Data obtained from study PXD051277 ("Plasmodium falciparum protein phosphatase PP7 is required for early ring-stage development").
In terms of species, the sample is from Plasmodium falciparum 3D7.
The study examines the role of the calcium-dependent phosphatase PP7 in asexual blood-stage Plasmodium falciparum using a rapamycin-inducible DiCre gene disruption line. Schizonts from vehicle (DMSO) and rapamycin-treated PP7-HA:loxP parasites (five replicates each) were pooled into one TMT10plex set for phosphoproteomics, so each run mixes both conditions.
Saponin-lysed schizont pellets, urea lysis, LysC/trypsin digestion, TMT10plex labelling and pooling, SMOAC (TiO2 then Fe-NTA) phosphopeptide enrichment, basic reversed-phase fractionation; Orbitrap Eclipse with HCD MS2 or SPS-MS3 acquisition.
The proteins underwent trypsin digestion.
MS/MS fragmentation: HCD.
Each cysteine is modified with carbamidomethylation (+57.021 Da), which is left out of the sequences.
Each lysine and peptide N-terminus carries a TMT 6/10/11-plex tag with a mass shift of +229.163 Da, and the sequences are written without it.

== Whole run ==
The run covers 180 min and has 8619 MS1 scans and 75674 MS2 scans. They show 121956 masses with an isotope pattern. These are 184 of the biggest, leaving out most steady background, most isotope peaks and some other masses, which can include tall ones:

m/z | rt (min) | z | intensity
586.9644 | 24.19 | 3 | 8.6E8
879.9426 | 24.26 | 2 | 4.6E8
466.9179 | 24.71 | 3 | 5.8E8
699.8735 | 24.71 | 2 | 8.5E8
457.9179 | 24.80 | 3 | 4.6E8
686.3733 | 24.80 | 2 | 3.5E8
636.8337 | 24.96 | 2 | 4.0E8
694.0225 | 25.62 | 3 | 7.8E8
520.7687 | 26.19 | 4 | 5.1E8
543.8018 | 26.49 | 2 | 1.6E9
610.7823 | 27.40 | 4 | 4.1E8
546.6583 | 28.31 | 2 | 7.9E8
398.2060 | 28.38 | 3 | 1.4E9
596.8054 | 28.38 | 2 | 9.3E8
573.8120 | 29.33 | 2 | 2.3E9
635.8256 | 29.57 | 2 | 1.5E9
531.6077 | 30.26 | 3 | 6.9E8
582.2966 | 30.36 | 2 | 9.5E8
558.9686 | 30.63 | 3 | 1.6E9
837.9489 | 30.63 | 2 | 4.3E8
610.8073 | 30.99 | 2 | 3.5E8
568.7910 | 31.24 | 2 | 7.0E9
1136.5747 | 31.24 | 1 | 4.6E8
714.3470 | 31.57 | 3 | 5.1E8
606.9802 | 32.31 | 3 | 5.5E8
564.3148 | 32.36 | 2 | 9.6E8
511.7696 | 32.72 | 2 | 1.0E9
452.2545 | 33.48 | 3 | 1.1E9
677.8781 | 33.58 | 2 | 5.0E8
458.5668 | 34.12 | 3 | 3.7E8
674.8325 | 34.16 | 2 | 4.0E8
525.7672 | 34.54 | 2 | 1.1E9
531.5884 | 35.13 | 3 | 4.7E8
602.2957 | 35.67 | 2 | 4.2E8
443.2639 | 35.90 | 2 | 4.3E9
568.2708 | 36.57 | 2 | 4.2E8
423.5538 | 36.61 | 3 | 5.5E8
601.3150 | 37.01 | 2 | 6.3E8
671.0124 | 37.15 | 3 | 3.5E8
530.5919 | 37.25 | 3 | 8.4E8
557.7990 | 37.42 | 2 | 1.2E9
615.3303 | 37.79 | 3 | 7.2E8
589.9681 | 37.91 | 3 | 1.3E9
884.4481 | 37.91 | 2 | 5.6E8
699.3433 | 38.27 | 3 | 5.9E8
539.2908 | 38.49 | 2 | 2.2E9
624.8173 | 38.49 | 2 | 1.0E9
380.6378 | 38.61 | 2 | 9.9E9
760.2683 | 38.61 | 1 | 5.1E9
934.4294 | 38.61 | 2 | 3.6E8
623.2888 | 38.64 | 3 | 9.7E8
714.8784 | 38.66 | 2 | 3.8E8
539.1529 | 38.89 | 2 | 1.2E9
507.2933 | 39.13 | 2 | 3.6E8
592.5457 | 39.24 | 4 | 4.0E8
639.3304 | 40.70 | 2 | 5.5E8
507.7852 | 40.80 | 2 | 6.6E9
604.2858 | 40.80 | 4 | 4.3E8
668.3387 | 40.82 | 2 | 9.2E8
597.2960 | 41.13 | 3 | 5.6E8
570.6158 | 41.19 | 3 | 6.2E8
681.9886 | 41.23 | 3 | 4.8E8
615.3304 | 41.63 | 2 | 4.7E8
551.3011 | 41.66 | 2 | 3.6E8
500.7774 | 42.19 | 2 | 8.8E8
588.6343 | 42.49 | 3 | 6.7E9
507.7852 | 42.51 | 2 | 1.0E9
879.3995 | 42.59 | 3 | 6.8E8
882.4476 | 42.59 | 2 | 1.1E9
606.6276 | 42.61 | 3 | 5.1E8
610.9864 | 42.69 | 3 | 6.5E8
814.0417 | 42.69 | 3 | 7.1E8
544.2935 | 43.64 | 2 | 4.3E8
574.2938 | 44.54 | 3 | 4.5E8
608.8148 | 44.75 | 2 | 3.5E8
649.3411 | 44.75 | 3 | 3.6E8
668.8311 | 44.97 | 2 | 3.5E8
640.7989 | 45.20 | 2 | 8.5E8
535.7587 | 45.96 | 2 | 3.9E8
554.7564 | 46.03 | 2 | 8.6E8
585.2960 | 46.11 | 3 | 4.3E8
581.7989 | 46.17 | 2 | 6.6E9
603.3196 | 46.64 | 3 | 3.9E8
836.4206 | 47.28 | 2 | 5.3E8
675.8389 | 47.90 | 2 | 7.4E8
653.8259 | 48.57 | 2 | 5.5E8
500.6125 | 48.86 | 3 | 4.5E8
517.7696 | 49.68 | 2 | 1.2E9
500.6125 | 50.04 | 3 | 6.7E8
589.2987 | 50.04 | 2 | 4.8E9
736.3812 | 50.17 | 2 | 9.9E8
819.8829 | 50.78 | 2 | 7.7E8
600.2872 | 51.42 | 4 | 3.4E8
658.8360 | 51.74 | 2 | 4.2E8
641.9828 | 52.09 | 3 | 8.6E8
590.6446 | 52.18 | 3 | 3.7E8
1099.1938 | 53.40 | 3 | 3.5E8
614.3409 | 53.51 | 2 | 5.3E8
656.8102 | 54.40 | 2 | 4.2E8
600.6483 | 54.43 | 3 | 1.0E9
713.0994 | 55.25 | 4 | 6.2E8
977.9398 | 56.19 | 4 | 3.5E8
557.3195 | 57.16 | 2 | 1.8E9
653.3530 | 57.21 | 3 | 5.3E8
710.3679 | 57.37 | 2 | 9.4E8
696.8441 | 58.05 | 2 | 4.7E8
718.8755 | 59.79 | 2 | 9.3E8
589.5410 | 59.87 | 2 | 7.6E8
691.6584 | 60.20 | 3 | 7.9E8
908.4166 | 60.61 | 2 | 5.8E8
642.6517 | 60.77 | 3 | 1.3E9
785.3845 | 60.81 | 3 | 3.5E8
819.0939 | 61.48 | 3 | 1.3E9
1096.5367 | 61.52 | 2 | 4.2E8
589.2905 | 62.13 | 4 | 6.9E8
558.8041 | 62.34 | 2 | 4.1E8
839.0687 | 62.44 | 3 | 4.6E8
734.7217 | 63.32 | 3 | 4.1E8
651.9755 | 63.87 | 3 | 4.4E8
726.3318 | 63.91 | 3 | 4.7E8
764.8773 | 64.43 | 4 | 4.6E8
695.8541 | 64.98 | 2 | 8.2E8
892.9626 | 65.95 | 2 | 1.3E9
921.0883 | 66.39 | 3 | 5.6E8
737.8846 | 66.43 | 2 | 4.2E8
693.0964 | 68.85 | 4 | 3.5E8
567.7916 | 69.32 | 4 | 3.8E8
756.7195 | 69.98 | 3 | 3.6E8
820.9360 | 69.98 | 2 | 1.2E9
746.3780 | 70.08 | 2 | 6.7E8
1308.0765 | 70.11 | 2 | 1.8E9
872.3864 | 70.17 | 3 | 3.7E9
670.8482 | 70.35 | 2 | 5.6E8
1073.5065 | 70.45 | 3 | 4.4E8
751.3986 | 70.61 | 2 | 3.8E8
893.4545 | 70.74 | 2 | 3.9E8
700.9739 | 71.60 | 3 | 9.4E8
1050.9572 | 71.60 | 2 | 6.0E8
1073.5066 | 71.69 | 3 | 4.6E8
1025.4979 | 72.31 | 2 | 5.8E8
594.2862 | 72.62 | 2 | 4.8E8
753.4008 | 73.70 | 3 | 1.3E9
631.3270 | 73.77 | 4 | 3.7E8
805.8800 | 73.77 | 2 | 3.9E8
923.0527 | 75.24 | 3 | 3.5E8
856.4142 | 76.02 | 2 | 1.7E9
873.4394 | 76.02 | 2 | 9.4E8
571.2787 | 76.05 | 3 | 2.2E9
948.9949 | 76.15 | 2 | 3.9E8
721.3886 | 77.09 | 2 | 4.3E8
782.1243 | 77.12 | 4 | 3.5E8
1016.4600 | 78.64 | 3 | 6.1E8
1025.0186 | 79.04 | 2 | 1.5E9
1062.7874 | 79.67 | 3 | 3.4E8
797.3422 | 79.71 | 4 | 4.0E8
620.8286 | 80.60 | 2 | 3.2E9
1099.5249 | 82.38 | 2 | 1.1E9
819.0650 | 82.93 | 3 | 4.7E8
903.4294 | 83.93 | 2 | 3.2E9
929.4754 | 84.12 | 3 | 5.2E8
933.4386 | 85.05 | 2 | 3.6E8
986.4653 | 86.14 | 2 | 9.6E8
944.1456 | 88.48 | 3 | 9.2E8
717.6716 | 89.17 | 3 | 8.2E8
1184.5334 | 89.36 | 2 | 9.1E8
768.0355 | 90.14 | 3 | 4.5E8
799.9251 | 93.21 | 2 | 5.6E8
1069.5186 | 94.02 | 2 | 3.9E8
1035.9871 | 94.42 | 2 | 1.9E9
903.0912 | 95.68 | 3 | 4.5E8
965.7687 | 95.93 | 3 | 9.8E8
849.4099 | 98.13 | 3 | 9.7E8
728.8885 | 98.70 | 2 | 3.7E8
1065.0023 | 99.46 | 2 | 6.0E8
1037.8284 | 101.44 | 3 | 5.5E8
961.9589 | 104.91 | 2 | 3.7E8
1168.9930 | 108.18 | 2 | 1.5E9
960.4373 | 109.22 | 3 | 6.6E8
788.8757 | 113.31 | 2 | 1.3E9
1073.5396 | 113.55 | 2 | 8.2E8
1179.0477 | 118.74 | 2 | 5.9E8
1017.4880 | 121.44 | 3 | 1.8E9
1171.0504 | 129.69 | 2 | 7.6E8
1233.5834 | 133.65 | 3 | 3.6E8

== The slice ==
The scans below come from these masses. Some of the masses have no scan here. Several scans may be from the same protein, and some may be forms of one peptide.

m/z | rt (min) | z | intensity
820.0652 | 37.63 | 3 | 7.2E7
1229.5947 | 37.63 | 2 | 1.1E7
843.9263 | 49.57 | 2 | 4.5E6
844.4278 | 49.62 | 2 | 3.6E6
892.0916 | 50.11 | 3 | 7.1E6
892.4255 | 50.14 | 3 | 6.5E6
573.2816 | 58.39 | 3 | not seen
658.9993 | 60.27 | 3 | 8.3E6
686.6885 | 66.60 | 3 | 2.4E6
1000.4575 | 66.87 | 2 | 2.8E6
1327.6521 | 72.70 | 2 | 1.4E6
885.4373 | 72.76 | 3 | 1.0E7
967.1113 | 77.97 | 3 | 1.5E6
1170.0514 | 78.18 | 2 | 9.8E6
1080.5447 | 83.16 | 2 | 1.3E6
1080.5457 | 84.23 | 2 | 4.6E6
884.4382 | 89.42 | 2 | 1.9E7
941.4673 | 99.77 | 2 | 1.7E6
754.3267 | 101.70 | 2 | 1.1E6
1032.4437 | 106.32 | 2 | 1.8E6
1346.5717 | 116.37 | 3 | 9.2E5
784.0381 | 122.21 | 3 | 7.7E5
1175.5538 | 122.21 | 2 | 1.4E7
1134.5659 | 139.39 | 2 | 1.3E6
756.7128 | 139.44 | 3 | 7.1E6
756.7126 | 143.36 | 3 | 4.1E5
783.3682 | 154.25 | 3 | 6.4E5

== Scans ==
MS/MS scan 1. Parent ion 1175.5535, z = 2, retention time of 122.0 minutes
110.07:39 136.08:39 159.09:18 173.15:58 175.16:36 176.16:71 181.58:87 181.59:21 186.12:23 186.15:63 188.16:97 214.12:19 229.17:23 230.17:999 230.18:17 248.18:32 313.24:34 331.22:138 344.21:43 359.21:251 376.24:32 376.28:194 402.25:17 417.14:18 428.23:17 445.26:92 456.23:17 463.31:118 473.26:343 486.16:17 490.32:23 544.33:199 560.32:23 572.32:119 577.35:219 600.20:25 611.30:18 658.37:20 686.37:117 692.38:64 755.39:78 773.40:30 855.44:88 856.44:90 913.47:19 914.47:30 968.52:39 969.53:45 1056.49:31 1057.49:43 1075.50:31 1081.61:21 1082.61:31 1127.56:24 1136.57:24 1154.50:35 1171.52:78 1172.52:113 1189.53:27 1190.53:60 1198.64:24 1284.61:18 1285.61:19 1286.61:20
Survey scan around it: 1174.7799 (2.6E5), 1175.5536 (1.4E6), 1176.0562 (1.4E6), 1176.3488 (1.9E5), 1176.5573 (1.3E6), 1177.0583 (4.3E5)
Proposed sequence: ENVNS[+79.9663]WDDIIYDNSK [99%]
Source protein: Protein phosphatase PPM12, putative (PF3D7_0704800, Q8IC22)
What each peak is: 376.28 y1 +K, 463.31 y2 +S, 577.35 y3 +N, 692.38 y4 +D, 855.44 y5 +Y, 968.52 y6 +I, 1081.61 y7 +I, 359.21 b1 +E, 473.26 b2 +N, 572.32 b3 +V, 686.37 b4 +N, 560.32 y3-NH3, 456.23 b2-NH3, 755.39 b5-H3PO4, 1056.49 b7-H3PO4, 1171.52 b8-H3PO4, 1284.61 b9-H3PO4, 331.22 a1, 445.26 a2, 544.33 a3, 658.37 a4, 186.12 internal NV-CO, 214.12 internal NV, 417.14 internal WDD, 136.08 imm(Y), 159.09 imm(W), 230.17 intact tag, 856.44 y5 M+1, 969.53 y6 M+1, 1285.61 b9-H3PO4 M+1, 1286.61 b9-H3PO4 M+2

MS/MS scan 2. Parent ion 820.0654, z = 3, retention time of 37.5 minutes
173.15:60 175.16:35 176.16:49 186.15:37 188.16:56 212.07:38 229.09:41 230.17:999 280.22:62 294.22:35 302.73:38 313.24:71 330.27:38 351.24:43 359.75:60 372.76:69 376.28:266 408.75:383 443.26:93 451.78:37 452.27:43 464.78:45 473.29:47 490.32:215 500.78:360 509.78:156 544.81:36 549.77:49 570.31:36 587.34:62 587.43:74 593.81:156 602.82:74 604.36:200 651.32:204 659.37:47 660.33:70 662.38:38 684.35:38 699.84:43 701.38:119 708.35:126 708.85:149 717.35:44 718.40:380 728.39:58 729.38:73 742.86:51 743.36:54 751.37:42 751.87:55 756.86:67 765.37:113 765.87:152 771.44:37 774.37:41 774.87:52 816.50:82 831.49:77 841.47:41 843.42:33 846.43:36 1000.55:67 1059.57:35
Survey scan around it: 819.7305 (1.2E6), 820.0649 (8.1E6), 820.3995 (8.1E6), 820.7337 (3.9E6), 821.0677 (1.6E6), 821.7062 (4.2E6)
Proposed sequence: KNDS[+79.9663]DADDNNINNNK [99%]
Source protein: Sentrin-specific protease 2, putative (PF3D7_0801700, C0H4Y4)
What each peak is: 376.28 y1 +K, 490.32 y2 +N, 604.36 y3 +N, 718.40 y4 +N, 831.49 y5 +I, 1059.57 y7 +NN, 587.43 b1 +K, 294.22 b1^2+, 351.24 b2^2+ +N, 816.50 b3 +D, 408.75 b3^2+, 549.77 b5^2+ +S[+79.9663]D, 473.29 y2-NH3, 587.34 y3-NH3, 701.38 y4-NH3, 443.26 b4-H3PO4^2+, 1000.55 b5-H3PO4, 500.78 b5-H3PO4^2+, 593.81 b7-H3PO4^2+, 651.32 b8-H3PO4^2+, 708.35 b9-H3PO4^2+, 765.37 b10-H3PO4^2+, 229.09 internal NN, 230.17 intact tag, 708.85 b9-H3PO4^2+ M+1, 765.87 b10-H3PO4^2+ M+1

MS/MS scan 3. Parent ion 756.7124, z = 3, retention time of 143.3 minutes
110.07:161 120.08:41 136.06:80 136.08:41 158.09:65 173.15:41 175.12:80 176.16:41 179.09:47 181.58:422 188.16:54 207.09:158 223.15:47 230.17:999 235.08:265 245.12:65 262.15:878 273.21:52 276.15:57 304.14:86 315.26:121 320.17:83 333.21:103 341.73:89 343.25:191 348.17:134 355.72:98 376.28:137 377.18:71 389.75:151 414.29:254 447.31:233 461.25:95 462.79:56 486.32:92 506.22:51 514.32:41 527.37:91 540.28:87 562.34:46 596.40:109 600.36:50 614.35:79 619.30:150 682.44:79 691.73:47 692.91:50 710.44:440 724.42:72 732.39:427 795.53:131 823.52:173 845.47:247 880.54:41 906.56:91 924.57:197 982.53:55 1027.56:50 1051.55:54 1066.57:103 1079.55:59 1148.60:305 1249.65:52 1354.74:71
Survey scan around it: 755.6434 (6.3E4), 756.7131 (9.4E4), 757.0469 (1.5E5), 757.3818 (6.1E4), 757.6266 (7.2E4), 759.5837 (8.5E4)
Proposed sequence: IAIS[+79.9663]NITPS[+79.9663]HILLEDSR [99%]
Source protein: Protein phosphatase PPM12, putative (PF3D7_0704800, Q8IC22)
What each peak is: 175.12 y1 +R, 262.15 y2 +S, 377.18 y3 +D, 506.22 y4 +E, 619.30 y5 +L, 732.39 y6 +L, 845.47 y7 +I, 982.53 y8 +H, 343.25 b1 +I, 414.29 b2 +A, 527.37 b3 +I, 158.09 y1-NH3, 245.12 y2-NH3, 1051.55 y9-H3PO4, 1148.60 y10-H3PO4, 1249.65 y11-H3PO4, 596.40 b4-H3PO4, 710.44 b5-H3PO4, 823.52 b6-H3PO4, 924.57 b7-H3PO4, 315.26 a1, 110.07 imm(H), 230.17 intact tag

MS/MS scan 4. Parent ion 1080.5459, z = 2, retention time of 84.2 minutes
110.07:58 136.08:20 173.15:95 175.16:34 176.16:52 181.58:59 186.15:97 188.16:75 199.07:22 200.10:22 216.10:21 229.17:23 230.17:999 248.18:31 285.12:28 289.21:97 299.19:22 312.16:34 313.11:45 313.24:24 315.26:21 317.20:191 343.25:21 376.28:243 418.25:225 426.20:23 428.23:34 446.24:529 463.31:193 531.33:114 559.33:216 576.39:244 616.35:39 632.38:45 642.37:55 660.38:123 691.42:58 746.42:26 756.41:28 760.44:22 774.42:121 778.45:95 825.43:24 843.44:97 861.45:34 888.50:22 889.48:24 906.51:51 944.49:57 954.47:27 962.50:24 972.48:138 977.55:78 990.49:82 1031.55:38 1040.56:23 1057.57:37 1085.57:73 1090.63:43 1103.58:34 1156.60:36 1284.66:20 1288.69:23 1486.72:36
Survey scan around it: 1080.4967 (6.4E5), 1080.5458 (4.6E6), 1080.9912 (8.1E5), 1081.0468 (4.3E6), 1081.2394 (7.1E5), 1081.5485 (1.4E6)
Proposed sequence: SELTNS[+79.9663]ELAQSDLSK [99%]
Source protein: Protein phosphatase PPM12, putative (PF3D7_0704800, Q8IC22)
What each peak is: 376.28 y1 +K, 463.31 y2 +S, 576.39 y3 +L, 691.42 y4 +D, 778.45 y5 +S, 906.51 y6 +Q, 977.55 y7 +A, 1090.63 y8 +L, 317.20 b1 +S, 446.24 b2 +E, 559.33 b3 +L, 660.38 b4 +T, 774.42 b5 +N, 760.44 y5-H2O, 888.50 y6-H2O, 889.48 y6-NH3, 1288.69 y10-H3PO4, 428.23 b2-H2O, 642.37 b4-H2O, 756.41 b5-H2O, 843.44 b6-H3PO4, 972.48 b7-H3PO4, 1085.57 b8-H3PO4, 1156.60 b9-H3PO4, 1284.66 b10-H3PO4, 1486.72 b12-H3PO4, 289.21 a1, 418.25 a2, 531.33 a3, 632.38 a4, 746.42 a5, 1031.55 precursor-H3PO4^2+, 200.10 internal AQ, 216.10 internal TN, 230.17 intact tag

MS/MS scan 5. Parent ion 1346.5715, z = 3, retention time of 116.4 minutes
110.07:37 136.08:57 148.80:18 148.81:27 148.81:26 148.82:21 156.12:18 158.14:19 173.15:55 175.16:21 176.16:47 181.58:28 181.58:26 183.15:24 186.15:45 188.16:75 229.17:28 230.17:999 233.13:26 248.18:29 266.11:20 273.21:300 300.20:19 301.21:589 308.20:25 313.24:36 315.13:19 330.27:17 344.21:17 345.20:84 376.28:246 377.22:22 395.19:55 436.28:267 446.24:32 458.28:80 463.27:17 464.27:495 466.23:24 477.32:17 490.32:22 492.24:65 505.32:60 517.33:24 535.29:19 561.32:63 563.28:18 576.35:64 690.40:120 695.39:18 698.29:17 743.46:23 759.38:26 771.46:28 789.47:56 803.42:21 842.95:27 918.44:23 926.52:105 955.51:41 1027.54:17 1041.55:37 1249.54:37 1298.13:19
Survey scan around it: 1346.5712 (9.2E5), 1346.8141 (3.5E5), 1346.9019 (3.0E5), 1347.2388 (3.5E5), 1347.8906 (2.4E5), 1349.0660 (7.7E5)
Proposed sequence: AYPPIS[+79.9663]DAS[+79.9663]S[+79.9663]CYS[+79.9663]YIEGKNDDHVNAEK [20%] or AYPPIS[+79.9663]DAS[+79.9663]SCYS[+79.9663]Y[+79.9663]IEGKNDDHVNAEK [10%] or AYPPIS[+79.9663]DAS[+79.9663]SCY[+79.9663]S[+79.9663]YIEGKNDDHVNAEK [10%] or AYPPIS[+79.9663]DAS[+79.9663]S[+79.9663]CYSY[+79.9663]IEGKNDDHVNAEK [10%] or something else [50%]
The peaks do not settle the modification site.
Source protein: Sentrin-specific protease 2, putative (PF3D7_0801700, C0H4Y4), if the peptide is right
What each peak is, assuming the first: 376.28 y1 +K, 505.32 y2 +E, 576.35 y3 +A, 690.40 y4 +N, 789.47 y5 +V, 926.52 y6 +H, 1041.55 y7 +D, 842.95 y11^2+, 301.21 b1 +A, 464.27 b2 +Y, 561.32 b3 +P, 771.46 b5 +PI, 955.51 b7-H3PO4, 273.21 a1, 436.28 a2, 743.46 a5, 308.20 internal PPI, 110.07 imm(H), 136.08 imm(Y), 230.17 intact tag

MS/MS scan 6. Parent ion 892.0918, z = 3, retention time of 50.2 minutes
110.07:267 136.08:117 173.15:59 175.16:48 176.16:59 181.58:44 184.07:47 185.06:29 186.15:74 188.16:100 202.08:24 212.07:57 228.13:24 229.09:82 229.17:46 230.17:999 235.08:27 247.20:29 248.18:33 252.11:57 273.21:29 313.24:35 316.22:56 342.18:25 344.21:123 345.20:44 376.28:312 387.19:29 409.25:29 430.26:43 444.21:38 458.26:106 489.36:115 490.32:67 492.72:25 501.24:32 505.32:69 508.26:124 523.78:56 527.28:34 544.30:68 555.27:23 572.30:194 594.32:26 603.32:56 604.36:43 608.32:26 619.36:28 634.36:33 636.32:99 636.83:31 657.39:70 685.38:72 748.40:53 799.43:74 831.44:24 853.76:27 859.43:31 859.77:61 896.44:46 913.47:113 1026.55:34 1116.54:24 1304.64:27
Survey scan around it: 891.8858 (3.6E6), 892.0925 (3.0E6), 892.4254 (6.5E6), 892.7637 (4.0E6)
Proposed sequence: NNNINNIYDRGNNT[+79.9663]NEEK [99%]
Source protein: Sentrin-specific protease 2, putative (PF3D7_0801700, C0H4Y4)
What each peak is: 376.28 y1 +K, 505.32 y2 +E, 634.36 y3 +E, 748.40 y4 +N, 344.21 b1 +N, 458.26 b2 +N, 572.30 b3 +N, 685.38 b4 +I, 799.43 b5 +N, 913.47 b6 +N, 1026.55 b7 +I, 1304.64 b9 +YD, 831.44 y5-H3PO4, 636.83 y9-H3PO4^2+, 555.27 b3-NH3, 896.44 b6-NH3, 316.22 a1, 430.26 a2, 544.30 a3, 657.39 a4, 859.43 precursor-H3PO4^3+, 342.18 internal NNI, 136.08 imm(Y), 230.17 intact tag, 859.77 precursor-H3PO4^3+ M+1

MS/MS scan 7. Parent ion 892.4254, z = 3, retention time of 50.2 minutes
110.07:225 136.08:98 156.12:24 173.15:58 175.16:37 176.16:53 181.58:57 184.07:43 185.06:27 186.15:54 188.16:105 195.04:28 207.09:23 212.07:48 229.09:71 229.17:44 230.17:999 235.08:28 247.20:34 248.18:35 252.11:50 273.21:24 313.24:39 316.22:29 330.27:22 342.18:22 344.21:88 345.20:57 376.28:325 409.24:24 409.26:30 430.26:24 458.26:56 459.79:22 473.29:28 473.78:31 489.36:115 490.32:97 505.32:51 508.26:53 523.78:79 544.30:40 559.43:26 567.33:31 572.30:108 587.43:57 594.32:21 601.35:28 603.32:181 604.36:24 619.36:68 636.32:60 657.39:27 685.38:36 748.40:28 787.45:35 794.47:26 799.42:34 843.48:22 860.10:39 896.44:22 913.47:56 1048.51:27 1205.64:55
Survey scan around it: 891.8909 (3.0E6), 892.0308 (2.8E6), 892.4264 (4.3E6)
Proposed sequence: NNNINNIYDRGNNT[+79.9663]NEEK at M+1 [50%] or NNNINNIY[+79.9663]DRGNNTNEEK at M+1 [45%]
The peaks do not settle the modification site.
Source protein: Sentrin-specific protease 2, putative (PF3D7_0801700, C0H4Y4)
What each peak is, assuming the first: 376.28 y1 +K, 505.32 y2 +E, 748.40 y4 +NE, 344.21 b1 +N, 458.26 b2 +N, 572.30 b3 +N, 685.38 b4 +I, 799.42 b5 +N, 913.47 b6 +N, 896.44 b6-NH3, 316.22 a1, 430.26 a2, 544.30 a3, 657.39 a4, 342.18 internal NNI, 136.08 imm(Y), 230.17 intact tag

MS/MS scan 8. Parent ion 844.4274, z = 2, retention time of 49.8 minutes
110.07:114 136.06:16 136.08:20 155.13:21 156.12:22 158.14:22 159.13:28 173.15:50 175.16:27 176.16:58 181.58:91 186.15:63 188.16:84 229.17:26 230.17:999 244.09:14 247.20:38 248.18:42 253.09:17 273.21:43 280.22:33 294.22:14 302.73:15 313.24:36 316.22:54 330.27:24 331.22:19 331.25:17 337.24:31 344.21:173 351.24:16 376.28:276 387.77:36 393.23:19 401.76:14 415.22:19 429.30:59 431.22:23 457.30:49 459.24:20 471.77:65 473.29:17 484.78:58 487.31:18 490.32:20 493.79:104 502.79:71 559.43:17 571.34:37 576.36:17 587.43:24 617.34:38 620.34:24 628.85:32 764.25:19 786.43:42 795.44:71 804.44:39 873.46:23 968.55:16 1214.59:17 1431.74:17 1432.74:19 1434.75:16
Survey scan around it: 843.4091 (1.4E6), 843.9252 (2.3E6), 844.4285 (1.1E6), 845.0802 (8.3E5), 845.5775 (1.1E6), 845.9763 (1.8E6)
Proposed sequence: NINTNSVGS[+79.9663]DK at M+1 [90%]
Source protein: Protein phosphatase PPM12, putative (PF3D7_0704800, Q8IC22)
What each peak is: 376.28 y1 +K, 344.21 b1 +N, 457.30 b2 +I, 571.34 b3 +N, 786.43 b5 +TN, 873.46 b6 +S, 473.29 y2-H2O, 617.34 y4-H3PO4, 316.22 a1, 429.30 a2, 230.17 intact tag

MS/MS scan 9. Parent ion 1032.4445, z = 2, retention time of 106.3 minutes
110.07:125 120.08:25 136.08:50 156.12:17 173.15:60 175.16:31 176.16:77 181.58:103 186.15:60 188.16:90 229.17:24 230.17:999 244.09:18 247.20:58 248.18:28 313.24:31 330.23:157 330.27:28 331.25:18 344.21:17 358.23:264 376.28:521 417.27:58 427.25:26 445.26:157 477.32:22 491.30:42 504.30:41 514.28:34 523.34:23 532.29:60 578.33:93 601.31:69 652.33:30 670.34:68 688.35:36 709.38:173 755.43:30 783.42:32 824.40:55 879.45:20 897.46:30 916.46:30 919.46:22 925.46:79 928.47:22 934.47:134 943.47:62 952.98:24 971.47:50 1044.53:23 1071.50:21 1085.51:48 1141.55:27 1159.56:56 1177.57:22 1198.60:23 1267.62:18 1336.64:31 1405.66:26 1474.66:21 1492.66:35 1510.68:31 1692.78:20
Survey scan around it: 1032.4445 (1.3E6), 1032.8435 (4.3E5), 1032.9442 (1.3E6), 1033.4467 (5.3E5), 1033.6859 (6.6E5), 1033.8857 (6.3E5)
Proposed sequence: QSSS[+79.9663]S[+79.9663]LNFDMSDK [95%]
Source protein: Protein phosphatase PPM12, putative (PF3D7_0704800, Q8IC22)
What each peak is: 376.28 y1 +K, 491.30 y2 +D, 578.33 y3 +S, 709.38 y4 +M, 824.40 y5 +D, 971.47 y6 +F, 1085.51 y7 +N, 1198.60 y8 +L, 358.23 b1 +Q, 445.26 b2 +S, 532.29 b3 +S, 1267.62 y9-H3PO4, 427.25 b2-H2O, 514.28 b3-H2O, 601.31 b4-H3PO4, 330.23 a1, 417.27 a2, 504.30 a3, 120.08 imm(F), 230.17 intact tag

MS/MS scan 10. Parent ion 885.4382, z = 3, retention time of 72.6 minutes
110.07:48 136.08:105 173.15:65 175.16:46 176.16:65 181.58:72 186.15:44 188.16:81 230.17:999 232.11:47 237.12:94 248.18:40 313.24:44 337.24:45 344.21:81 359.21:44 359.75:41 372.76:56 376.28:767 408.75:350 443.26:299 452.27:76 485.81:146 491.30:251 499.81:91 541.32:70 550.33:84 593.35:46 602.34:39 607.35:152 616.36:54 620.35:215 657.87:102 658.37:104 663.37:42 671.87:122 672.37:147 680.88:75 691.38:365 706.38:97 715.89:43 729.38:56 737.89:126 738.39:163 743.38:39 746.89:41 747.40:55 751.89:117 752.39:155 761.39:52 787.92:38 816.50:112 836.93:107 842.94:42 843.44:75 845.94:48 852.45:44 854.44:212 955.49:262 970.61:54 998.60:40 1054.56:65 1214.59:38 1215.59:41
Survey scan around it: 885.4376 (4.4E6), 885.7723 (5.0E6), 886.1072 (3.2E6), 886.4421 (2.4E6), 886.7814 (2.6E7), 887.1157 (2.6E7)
Proposed sequence: NKDS[+79.9663]ITNECVTYAEDK [95%]
Source protein: Sentrin-specific protease 2, putative (PF3D7_0801700, C0H4Y4)
What each peak is: 376.28 y1 +K, 491.30 y2 +D, 620.35 y3 +E, 691.38 y4 +A, 854.44 y5 +Y, 955.49 y6 +T, 1054.56 y7 +V, 1214.59 y8 +C, 344.21 b1 +N, 816.50 b3 +KD, 408.75 b3^2+, 602.34 y3-H2O, 443.26 b4-H3PO4^2+, 998.60 b5-H3PO4, 499.81 b5-H3PO4^2+, 550.33 b6-H3PO4^2+, 607.35 b7-H3PO4^2+, 671.87 b8-H3PO4^2+, 751.89 b9-H3PO4^2+, 136.08 imm(Y), 230.17 intact tag, 672.37 b8-H3PO4^2+ M+1, 752.39 b9-H3PO4^2+ M+1, 1215.59 y8 M+1

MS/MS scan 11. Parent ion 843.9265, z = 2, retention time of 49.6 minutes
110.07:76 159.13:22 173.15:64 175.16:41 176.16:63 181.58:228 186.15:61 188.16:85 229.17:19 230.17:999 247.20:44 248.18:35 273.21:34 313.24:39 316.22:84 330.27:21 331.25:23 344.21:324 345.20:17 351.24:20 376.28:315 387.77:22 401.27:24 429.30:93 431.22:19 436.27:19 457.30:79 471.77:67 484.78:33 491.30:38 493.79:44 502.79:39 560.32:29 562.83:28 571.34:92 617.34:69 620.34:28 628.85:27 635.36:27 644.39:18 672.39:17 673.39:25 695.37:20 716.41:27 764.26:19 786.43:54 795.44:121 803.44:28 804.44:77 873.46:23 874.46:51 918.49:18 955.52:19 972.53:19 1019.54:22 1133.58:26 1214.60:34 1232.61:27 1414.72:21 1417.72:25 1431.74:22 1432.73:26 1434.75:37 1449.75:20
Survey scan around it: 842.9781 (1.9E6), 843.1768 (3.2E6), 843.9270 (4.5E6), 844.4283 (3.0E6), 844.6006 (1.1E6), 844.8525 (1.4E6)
Proposed sequence: NINTNSVGS[+79.9663]DK [99%]
Source protein: Protein phosphatase PPM12, putative (PF3D7_0704800, Q8IC22)
What each peak is: 376.28 y1 +K, 491.30 y2 +D, 344.21 b1 +N, 457.30 b2 +I, 571.34 b3 +N, 672.39 b4 +T, 786.43 b5 +N, 873.46 b6 +S, 972.53 b7 +V, 560.32 y3-H3PO4, 617.34 y4-H3PO4, 716.41 y5-H3PO4, 803.44 y6-H3PO4, 316.22 a1, 429.30 a2, 644.39 a4, 230.17 intact tag

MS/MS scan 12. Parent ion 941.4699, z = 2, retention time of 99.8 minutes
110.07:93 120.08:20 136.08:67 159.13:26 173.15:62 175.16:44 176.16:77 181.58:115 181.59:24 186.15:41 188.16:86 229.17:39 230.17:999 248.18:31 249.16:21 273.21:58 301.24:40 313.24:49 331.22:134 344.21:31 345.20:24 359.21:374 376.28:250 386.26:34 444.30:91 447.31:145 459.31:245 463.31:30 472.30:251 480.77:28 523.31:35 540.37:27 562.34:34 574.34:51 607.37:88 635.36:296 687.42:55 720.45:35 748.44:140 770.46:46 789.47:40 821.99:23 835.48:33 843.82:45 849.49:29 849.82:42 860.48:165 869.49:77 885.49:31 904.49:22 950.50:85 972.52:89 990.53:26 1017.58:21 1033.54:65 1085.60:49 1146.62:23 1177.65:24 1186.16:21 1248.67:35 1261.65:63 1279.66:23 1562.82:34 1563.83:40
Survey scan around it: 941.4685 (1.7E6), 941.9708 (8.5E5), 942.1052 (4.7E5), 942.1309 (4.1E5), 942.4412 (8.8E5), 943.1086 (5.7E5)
Proposed sequence: EIYISDT[+79.9663]LDM[+15.9949]K [99%]
Source protein: Sentrin-specific protease 2, putative (PF3D7_0801700, C0H4Y4)
What each peak is: 376.28 y1 +K, 523.31 y2 +M[+15.9949], 359.21 b1 +E, 472.30 b2 +I, 635.36 b3 +Y, 748.44 b4 +I, 835.48 b5 +S, 950.50 b6 +D, 459.31 y2-CH4SO, 574.34 y3-CH4SO, 687.42 y4-CH4SO, 1033.54 b7-H3PO4, 1146.62 b8-H3PO4, 1261.65 b9-H3PO4, 331.22 a1, 444.30 a2, 607.37 a3, 720.45 a4, 136.08 imm(Y), 230.17 intact tag

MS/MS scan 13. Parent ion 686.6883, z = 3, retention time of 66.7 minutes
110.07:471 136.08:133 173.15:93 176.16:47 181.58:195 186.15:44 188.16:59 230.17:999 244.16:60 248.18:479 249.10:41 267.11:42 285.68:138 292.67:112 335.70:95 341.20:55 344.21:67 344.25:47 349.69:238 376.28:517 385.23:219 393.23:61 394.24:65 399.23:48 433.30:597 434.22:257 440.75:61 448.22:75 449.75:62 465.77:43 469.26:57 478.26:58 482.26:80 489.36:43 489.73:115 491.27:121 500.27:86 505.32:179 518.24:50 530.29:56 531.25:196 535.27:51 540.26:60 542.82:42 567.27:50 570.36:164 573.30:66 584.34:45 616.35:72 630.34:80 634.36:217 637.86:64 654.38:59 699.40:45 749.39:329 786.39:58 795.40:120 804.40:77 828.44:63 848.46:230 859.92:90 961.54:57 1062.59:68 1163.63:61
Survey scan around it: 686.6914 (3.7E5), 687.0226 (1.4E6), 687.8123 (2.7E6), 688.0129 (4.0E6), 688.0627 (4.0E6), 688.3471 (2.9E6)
Proposed sequence: RES[+79.9663]NVTTIVDEEK [99%]
Source protein: Protein phosphatase PPM12, putative (PF3D7_0704800, Q8IC22)
What each peak is: 376.28 y1 +K, 505.32 y2 +E, 634.36 y3 +E, 749.39 y4 +D, 848.46 y5 +V, 961.54 y6 +I, 1062.59 y7 +T, 1163.63 y8 +T, 448.22 b5^2+, 616.35 y3-H2O, 584.34 b3-H3PO4, 292.67 b3-H3PO4^2+, 349.69 b4-H3PO4^2+, 399.23 b5-H3PO4^2+, 449.75 b6-H3PO4^2+, 489.73 b6-H2O^2+, 500.27 b7-H3PO4^2+, 540.26 b7-H2O^2+, 230.17 intact tag

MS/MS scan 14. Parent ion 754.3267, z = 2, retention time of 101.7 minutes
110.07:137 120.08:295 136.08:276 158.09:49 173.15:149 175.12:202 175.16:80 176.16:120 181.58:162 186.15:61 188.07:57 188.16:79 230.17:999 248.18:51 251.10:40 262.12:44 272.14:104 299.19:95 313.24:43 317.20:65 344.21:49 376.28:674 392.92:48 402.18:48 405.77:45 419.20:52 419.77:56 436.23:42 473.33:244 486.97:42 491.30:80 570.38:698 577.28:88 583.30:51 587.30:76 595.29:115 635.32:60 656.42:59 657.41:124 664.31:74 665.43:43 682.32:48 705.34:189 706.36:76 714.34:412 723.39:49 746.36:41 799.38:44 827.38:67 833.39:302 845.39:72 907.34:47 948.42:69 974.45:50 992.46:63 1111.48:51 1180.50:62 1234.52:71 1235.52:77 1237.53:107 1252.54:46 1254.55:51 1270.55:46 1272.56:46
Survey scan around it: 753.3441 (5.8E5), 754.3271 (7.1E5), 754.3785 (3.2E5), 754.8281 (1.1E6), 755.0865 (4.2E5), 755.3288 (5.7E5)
Proposed sequence: S[+79.9663]YDSYFFNR [99%]
Source protein: Sentrin-specific protease 2, putative (PF3D7_0801700, C0H4Y4)
What each peak is: 175.12 y1 +R, 436.23 y3 +FN, 583.30 y4 +F, 746.36 y5 +Y, 833.39 y6 +S, 948.42 y7 +D, 1111.48 y8 +Y, 158.09 y1-NH3, 272.14 y2-NH3, 419.20 y3-NH3, 577.28 b3-H3PO4, 664.31 b4-H3PO4, 827.38 b5-H3PO4, 907.34 b5-H2O, 974.45 b6-H3PO4, 705.34 precursor-H3PO4^2+, 120.08 imm(F), 136.08 imm(Y), 230.17 intact tag

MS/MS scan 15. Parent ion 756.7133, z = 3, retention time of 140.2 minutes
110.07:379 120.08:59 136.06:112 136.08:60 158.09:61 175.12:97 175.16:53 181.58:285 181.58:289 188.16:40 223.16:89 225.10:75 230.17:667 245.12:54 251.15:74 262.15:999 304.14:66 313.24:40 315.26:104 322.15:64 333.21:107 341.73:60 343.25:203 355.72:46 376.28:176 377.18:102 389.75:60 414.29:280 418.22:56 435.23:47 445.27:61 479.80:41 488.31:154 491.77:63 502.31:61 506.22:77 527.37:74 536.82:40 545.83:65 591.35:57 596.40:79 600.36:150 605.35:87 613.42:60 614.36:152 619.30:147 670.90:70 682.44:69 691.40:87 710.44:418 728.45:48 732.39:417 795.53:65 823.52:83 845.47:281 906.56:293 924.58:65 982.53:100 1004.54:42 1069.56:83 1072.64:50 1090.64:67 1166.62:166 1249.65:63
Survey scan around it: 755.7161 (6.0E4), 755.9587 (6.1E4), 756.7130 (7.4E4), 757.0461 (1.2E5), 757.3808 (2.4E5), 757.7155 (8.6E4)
The same precursor as scan 3, but 3 min earlier. A modification may sit on another residue here, which would move the fragments between the two sites. Recurring here: that scan's y1, y2, y3, y4, y5, y6, y7 and y8.
Proposed sequence: IAIS[+79.9663]NIT[+79.9663]PSHILLEDSR [99%]
Source protein: Protein phosphatase PPM12, putative (PF3D7_0704800, Q8IC22)
What each peak is: 175.12 y1 +R, 262.15 y2 +S, 377.18 y3 +D, 506.22 y4 +E, 619.30 y5 +L, 732.39 y6 +L, 845.47 y7 +I, 982.53 y8 +H, 491.77 y8^2+, 1069.56 y9 +S, 1166.62 y10 +P, 343.25 b1 +I, 414.29 b2 +A, 527.37 b3 +I, 158.09 y1-NH3, 245.12 y2-NH3, 1249.65 y11-H3PO4, 596.40 b4-H3PO4, 710.44 b5-H3PO4, 823.52 b6-H3PO4, 1004.54 b7-H3PO4, 315.26 a1, 223.16 internal HI-CO, 225.10 internal SH, 251.15 internal HI, 304.14 internal PSH-H2O, 322.15 internal PSH, 435.23 internal PSHI, 110.07 imm(H), 230.17 intact tag

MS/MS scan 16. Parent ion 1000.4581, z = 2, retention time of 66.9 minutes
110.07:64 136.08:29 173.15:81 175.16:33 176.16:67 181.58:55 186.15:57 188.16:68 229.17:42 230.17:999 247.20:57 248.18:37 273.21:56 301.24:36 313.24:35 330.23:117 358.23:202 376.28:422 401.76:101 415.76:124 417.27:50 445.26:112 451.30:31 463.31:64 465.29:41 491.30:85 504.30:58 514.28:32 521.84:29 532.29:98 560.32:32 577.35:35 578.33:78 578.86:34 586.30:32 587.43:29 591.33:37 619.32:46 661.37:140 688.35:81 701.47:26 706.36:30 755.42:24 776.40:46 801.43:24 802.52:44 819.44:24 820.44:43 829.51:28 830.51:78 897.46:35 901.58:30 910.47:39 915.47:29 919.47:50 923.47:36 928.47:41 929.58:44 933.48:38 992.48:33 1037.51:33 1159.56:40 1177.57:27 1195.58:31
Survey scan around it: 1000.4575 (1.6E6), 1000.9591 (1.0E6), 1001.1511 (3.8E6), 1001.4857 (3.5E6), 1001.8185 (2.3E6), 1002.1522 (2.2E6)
Compared with scan 9, this peptide measures about 63.97 Da lighter. The peaks in common include scan 9's b1, b2, b3, y1 and y2.
Proposed sequence: QSSSSLNFDM[+15.9949]S[+79.9663]DK [99%]
Source protein: Protein phosphatase PPM12, putative (PF3D7_0704800, Q8IC22)
What each peak is: 376.28 y1 +K, 491.30 y2 +D, 358.23 b1 +Q, 445.26 b2 +S, 532.29 b3 +S, 619.32 b4 +S, 706.36 b5 +S, 819.44 b6 +L, 933.48 b7 +N, 1195.58 b9 +FD, 560.32 y3-H3PO4, 514.28 b3-H2O, 688.35 b5-H2O, 801.43 b6-H2O, 915.47 b7-H2O, 1177.57 b9-H2O, 330.23 a1, 417.27 a2, 504.30 a3, 591.33 a4, 230.17 intact tag

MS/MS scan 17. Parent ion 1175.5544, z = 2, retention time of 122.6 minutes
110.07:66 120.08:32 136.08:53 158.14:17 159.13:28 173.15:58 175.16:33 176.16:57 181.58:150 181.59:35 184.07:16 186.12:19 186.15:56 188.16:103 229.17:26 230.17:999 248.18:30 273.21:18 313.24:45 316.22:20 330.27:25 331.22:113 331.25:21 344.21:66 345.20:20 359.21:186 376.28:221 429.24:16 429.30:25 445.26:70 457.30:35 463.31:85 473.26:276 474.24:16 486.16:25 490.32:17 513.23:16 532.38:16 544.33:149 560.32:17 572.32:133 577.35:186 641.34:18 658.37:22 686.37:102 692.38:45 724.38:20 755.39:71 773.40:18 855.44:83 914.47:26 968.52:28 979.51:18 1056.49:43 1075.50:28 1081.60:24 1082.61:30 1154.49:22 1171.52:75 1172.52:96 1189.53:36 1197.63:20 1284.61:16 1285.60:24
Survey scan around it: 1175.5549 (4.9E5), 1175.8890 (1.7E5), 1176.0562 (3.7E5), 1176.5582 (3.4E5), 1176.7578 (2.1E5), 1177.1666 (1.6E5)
Same precursor as scan 1. The peaks in common include scan 1's b4, y1, y2, y3, y4, y5, y6 and y7.
Proposed sequence: ENVNS[+79.9663]WDDIIYDNSK [99%]
Source protein: Protein phosphatase PPM12, putative (PF3D7_0704800, Q8IC22)
What each peak is: 376.28 y1 +K, 463.31 y2 +S, 577.35 y3 +N, 692.38 y4 +D, 855.44 y5 +Y, 968.52 y6 +I, 1081.60 y7 +I, 359.21 b1 +E, 473.26 b2 +N, 572.32 b3 +V, 686.37 b4 +N, 560.32 y3-NH3, 755.39 b5-H3PO4, 1056.49 b7-H3PO4, 1171.52 b8-H3PO4, 1284.61 b9-H3PO4, 331.22 a1, 445.26 a2, 544.33 a3, 658.37 a4, 136.08 imm(Y), 230.17 intact tag, 1082.61 y7 M+1, 1172.52 b8-H3PO4 M+1, 1285.60 b9-H3PO4 M+1

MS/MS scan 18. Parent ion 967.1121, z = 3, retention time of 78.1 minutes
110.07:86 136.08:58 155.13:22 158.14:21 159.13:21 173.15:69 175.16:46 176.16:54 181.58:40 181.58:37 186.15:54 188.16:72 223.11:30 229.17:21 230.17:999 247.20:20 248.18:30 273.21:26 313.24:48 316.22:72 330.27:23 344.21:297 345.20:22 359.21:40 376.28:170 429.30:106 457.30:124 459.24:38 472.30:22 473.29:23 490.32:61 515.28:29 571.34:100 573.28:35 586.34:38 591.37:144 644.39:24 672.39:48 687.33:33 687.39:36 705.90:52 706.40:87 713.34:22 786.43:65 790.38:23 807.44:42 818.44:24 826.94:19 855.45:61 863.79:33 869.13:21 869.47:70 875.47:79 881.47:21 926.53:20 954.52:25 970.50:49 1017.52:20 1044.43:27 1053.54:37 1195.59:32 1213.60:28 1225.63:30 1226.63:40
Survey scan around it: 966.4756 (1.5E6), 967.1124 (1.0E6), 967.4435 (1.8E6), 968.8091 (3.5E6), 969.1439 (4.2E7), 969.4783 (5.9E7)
Against scan 11, this peptide measures about 1212.48 Da heavier. The peaks in common include that scan's b1, b2, b3, b4, b5 and y1.
Proposed sequence: NINTNS[+79.9663]VGS[+79.9663]DKT[+79.9663]YTDTNK [98%]
Source protein: Protein phosphatase PPM12, putative (PF3D7_0704800, Q8IC22)
What each peak is: 376.28 y1 +K, 490.32 y2 +N, 591.37 y3 +T, 706.40 y4 +D, 807.44 y5 +T, 970.50 y6 +Y, 344.21 b1 +N, 457.30 b2 +I, 571.34 b3 +N, 672.39 b4 +T, 786.43 b5 +N, 473.29 y2-NH3, 1053.54 y7-H3PO4, 705.90 y8-H3PO4^2+, 855.45 b6-H3PO4, 954.52 b7-H3PO4, 316.22 a1, 429.30 a2, 644.39 a4, 136.08 imm(Y), 230.17 intact tag

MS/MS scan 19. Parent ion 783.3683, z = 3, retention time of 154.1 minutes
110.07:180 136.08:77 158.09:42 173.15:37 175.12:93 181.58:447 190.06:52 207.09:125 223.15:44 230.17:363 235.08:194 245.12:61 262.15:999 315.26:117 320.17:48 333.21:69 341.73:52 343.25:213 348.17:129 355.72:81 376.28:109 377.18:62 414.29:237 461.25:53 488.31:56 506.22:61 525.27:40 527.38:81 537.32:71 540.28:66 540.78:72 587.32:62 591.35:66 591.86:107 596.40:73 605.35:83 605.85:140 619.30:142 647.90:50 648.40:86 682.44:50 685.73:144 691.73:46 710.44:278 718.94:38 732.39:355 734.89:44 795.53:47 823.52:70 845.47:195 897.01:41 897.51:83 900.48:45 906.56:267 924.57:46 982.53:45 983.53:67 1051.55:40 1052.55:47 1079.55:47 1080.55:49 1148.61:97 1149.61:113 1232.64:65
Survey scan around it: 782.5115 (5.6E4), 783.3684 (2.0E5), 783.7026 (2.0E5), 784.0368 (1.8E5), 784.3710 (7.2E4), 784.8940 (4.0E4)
Compared with scan 15, the neutral mass is about 79.97 Da heavier. Shared peaks include that scan's y1, y2, y3, y4, y5, y6, y7 and y8.
Proposed sequence: IAIS[+79.9663]NIT[+79.9663]PS[+79.9663]HILLEDSR [98%]
Source protein: Protein phosphatase PPM12, putative (PF3D7_0704800, Q8IC22)
What each peak is: 175.12 y1 +R, 262.15 y2 +S, 377.18 y3 +D, 506.22 y4 +E, 619.30 y5 +L, 732.39 y6 +L, 845.47 y7 +I, 982.53 y8 +H, 343.25 b1 +I, 414.29 b2 +A, 527.38 b3 +I, 158.09 y1-NH3, 245.12 y2-NH3, 1051.55 y9-H3PO4, 1148.61 y10-H3PO4, 596.40 b4-H3PO4, 710.44 b5-H3PO4, 823.52 b6-H3PO4, 315.26 a1, 110.07 imm(H), 230.17 intact tag, 1052.55 y9-H3PO4 M+1, 1149.61 y10-H3PO4 M+1

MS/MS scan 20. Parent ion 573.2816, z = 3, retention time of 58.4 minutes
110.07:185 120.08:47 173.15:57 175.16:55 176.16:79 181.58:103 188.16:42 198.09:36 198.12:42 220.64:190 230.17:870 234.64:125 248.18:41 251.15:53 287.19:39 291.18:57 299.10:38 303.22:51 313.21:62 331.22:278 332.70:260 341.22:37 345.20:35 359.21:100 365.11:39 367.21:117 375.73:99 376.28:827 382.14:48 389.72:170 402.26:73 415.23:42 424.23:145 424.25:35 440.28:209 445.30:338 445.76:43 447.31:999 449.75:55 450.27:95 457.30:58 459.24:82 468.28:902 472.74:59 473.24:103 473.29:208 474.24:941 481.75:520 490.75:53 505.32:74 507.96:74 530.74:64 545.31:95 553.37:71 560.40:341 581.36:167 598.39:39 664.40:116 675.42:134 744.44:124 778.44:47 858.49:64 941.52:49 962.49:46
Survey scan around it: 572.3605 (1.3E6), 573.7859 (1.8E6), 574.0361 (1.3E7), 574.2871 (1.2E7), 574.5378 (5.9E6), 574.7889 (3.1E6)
Proposed sequence: THLT[+79.9663]NS[+79.9663]DLAK [99%]
Source protein: Protein phosphatase PPM12, putative (PF3D7_0704800, Q8IC22)
What each peak is: 376.28 y1 +K, 447.31 y2 +A, 560.40 y3 +L, 675.42 y4 +D, 331.22 b1 +T, 468.28 b2 +H, 234.64 b2^2+, 581.36 b3 +L, 291.18 b3^2+, 744.44 y5-H3PO4, 858.49 y6-H3PO4, 450.27 b2-H2O, 664.40 b4-H3PO4, 332.70 b4-H3PO4^2+, 778.44 b5-H3PO4, 389.72 b5-H3PO4^2+, 530.74 b7-H3PO4^2+, 303.22 a1, 440.28 a2, 553.37 a3, 251.15 internal HL, 110.07 imm(H), 230.17 intact tag

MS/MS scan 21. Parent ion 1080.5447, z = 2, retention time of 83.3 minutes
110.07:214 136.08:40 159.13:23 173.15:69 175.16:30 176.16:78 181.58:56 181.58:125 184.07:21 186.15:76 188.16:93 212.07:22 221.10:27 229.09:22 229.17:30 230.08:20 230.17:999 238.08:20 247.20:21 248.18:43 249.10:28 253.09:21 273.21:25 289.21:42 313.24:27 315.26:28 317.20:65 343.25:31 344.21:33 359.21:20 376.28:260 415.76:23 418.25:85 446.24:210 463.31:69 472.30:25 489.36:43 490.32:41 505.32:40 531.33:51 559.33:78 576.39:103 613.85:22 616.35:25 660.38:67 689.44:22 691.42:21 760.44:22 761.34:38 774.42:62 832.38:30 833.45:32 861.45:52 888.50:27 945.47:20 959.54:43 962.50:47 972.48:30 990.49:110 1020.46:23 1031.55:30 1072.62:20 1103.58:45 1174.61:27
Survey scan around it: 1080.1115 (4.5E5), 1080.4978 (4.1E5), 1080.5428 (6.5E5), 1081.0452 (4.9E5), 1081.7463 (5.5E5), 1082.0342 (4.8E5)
The same precursor as scan 4. A modification may sit on another residue here, which would move the fragments between the two sites. Shared peaks include that scan's b2, b3, b4, b5, y1, y2, y3 and y4.
Proposed sequence: SELTNSELAQS[+79.9663]DLSK [99%]
Source protein: Protein phosphatase PPM12, putative (PF3D7_0704800, Q8IC22)
What each peak is: 376.28 y1 +K, 463.31 y2 +S, 576.39 y3 +L, 691.42 y4 +D, 317.20 b1 +S, 446.24 b2 +E, 559.33 b3 +L, 660.38 b4 +T, 774.42 b5 +N, 861.45 b6 +S, 990.49 b7 +E, 1103.58 b8 +L, 1174.61 b9 +A, 760.44 y5-H3PO4, 888.50 y6-H3PO4, 959.54 y7-H3PO4, 1072.62 y8-H3PO4, 972.48 b7-H2O, 289.21 a1, 418.25 a2, 531.33 a3, 833.45 a6, 962.50 a7, 1031.55 precursor-H3PO4^2+, 230.17 intact tag

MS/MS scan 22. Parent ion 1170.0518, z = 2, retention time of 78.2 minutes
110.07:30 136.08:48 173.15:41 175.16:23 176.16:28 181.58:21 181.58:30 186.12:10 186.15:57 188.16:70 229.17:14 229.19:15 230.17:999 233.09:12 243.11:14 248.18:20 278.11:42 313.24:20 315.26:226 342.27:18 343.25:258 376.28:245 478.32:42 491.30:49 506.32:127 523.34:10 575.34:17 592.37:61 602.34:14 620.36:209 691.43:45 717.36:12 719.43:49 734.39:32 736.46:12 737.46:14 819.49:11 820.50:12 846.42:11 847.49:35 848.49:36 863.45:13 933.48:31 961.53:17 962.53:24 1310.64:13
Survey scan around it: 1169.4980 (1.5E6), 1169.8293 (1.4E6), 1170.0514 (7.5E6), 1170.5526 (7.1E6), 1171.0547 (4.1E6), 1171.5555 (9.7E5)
Proposed sequence: IYNVQNY[+79.9663]SDAQNEDK [60%] or IYNVQNYS[+79.9663]DAQNEDK [40%]
The peaks do not settle the modification site.
Source protein: Sentrin-specific protease 2, putative (PF3D7_0801700, C0H4Y4)
What each peak is, assuming the first: 376.28 y1 +K, 491.30 y2 +D, 734.39 y4 +NE, 933.48 y6 +AQ, 343.25 b1 +I, 506.32 b2 +Y, 620.36 b3 +N, 719.43 b4 +V, 847.49 b5 +Q, 961.53 b6 +N, 602.34 y3-H2O, 717.36 y4-NH3, 315.26 a1, 478.32 a2, 592.37 a3, 691.43 a4, 819.49 a5, 243.11 internal QN, 278.11 internal YN, 136.08 imm(Y), 230.17 intact tag, 820.50 a5 M+1, 848.49 b5 M+1

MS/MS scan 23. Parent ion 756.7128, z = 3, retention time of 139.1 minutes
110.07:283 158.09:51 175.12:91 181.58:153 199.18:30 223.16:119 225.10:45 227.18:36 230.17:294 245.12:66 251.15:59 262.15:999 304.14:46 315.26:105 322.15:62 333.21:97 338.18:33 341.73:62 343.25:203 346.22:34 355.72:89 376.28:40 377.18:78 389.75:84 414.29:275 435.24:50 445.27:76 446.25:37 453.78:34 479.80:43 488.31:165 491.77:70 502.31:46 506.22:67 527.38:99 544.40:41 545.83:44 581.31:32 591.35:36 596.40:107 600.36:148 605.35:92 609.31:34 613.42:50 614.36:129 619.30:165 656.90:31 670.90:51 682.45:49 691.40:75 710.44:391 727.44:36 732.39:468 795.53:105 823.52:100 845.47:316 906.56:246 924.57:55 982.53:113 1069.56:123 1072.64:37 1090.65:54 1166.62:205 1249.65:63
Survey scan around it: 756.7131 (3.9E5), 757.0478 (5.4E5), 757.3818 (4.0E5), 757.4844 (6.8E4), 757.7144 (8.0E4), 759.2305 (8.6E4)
Same precursor as scan 3, but 4 min earlier. A modification may sit on another residue here, which would move the fragments between the two sites. The peaks in common include scan 3's y1, y2, y3, y4, y5, y6, y7 and y8.
Proposed sequence: IAIS[+79.9663]NIT[+79.9663]PSHILLEDSR [99%]
Source protein: Protein phosphatase PPM12, putative (PF3D7_0704800, Q8IC22)
What each peak is: 175.12 y1 +R, 262.15 y2 +S, 377.18 y3 +D, 506.22 y4 +E, 619.30 y5 +L, 732.39 y6 +L, 845.47 y7 +I, 982.53 y8 +H, 491.77 y8^2+, 1069.56 y9 +S, 1166.62 y10 +P, 343.25 b1 +I, 414.29 b2 +A, 527.38 b3 +I, 158.09 y1-NH3, 245.12 y2-NH3, 1249.65 y11-H3PO4, 596.40 b4-H3PO4, 710.44 b5-H3PO4, 823.52 b6-H3PO4, 315.26 a1, 199.18 internal IL-CO, 223.16 internal HI-CO, 225.10 internal SH, 227.18 internal IL, 251.15 internal HI, 304.14 internal PSH-H2O, 322.15 internal PSH, 338.18 internal SHI, 435.24 internal PSHI, 110.07 imm(H), 230.17 intact tag

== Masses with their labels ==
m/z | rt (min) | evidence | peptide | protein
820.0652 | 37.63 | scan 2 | KNDS[+79.9663]DADDNNINNNK | Sentrin-specific protease 2, putative (C0H4Y4)
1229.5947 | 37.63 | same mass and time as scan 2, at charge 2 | KNDS[+79.9663]DADDNNINNNK | Sentrin-specific protease 2, putative (C0H4Y4)
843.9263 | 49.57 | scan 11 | NINTNSVGS[+79.9663]DK | Protein phosphatase PPM12, putative (Q8IC22)
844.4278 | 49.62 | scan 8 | NINTNSVGS[+79.9663]DK at M+1 | Protein phosphatase PPM12, putative (Q8IC22)
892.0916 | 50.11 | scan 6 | NNNINNIYDRGNNT[+79.9663]NEEK | Sentrin-specific protease 2, putative (C0H4Y4)
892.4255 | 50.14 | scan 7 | NNNINNIYDRGNNT[+79.9663]NEEK at M+1 (site uncertain) | Sentrin-specific protease 2, putative (C0H4Y4)
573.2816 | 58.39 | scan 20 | THLT[+79.9663]NS[+79.9663]DLAK | Protein phosphatase PPM12, putative (Q8IC22)
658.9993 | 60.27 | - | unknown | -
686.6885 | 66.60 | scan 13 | RES[+79.9663]NVTTIVDEEK | Protein phosphatase PPM12, putative (Q8IC22)
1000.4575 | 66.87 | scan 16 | QSSSSLNFDM[+15.9949]S[+79.9663]DK | Protein phosphatase PPM12, putative (Q8IC22)
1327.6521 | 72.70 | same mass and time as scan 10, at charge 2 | NKDS[+79.9663]ITNECVTYAEDK | Sentrin-specific protease 2, putative (C0H4Y4)
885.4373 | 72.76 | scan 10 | NKDS[+79.9663]ITNECVTYAEDK | Sentrin-specific protease 2, putative (C0H4Y4)
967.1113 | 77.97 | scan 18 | NINTNS[+79.9663]VGS[+79.9663]DKT[+79.9663]YTDTNK | Protein phosphatase PPM12, putative (Q8IC22)
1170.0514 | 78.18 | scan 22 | IYNVQNY[+79.9663]SDAQNEDK (site uncertain) | Sentrin-specific protease 2, putative (C0H4Y4)
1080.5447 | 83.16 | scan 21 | SELTNSELAQS[+79.9663]DLSK | Protein phosphatase PPM12, putative (Q8IC22)
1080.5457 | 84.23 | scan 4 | SELTNS[+79.9663]ELAQSDLSK | Protein phosphatase PPM12, putative (Q8IC22)
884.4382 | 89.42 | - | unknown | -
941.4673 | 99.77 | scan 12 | EIYISDT[+79.9663]LDM[+15.9949]K | Sentrin-specific protease 2, putative (C0H4Y4)
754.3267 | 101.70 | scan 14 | S[+79.9663]YDSYFFNR | Sentrin-specific protease 2, putative (C0H4Y4)
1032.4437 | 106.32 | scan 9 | QSSS[+79.9663]S[+79.9663]LNFDMSDK | Protein phosphatase PPM12, putative (Q8IC22)
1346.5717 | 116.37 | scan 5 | AYPPIS[+79.9663]DAS[+79.9663]S[+79.9663]CYS[+79.9663]YIEGKNDDHVNAEK (only a guess) | Sentrin-specific protease 2, putative (C0H4Y4), if the peptide is right
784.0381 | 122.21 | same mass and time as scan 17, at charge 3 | ENVNS[+79.9663]WDDIIYDNSK | Protein phosphatase PPM12, putative (Q8IC22)
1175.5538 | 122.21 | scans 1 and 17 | ENVNS[+79.9663]WDDIIYDNSK | Protein phosphatase PPM12, putative (Q8IC22)
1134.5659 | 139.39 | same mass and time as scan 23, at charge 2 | IAIS[+79.9663]NIT[+79.9663]PSHILLEDSR | Protein phosphatase PPM12, putative (Q8IC22)
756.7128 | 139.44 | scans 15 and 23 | IAIS[+79.9663]NIT[+79.9663]PSHILLEDSR | Protein phosphatase PPM12, putative (Q8IC22)
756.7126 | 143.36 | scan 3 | IAIS[+79.9663]NITPS[+79.9663]HILLEDSR | Protein phosphatase PPM12, putative (Q8IC22)
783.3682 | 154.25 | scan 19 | IAIS[+79.9663]NIT[+79.9663]PS[+79.9663]HILLEDSR | Protein phosphatase PPM12, putative (Q8IC22)

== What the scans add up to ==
- Scans 1, 3, 4, 8, 9, 11, 13, 15, 16, 17, 18, 19, 20, 21 and 23: 8 peptides of Protein phosphatase PPM12, putative (PF3D7_0704800, Q8IC22). These scans cover residues 316-328, 357-369, 374-388, 459-483 and 491-525 of its 1297 residues.
- Scans 2, 6, 7, 10, 12, 14 and 22: 6 peptides of Sentrin-specific protease 2, putative (PF3D7_0801700, C0H4Y4). These scans cover residues 129-143, 564-579, 749-766, 794-804, 811-825 and 1401-1409 of its 1784 residues. Scan 5 may belong here too.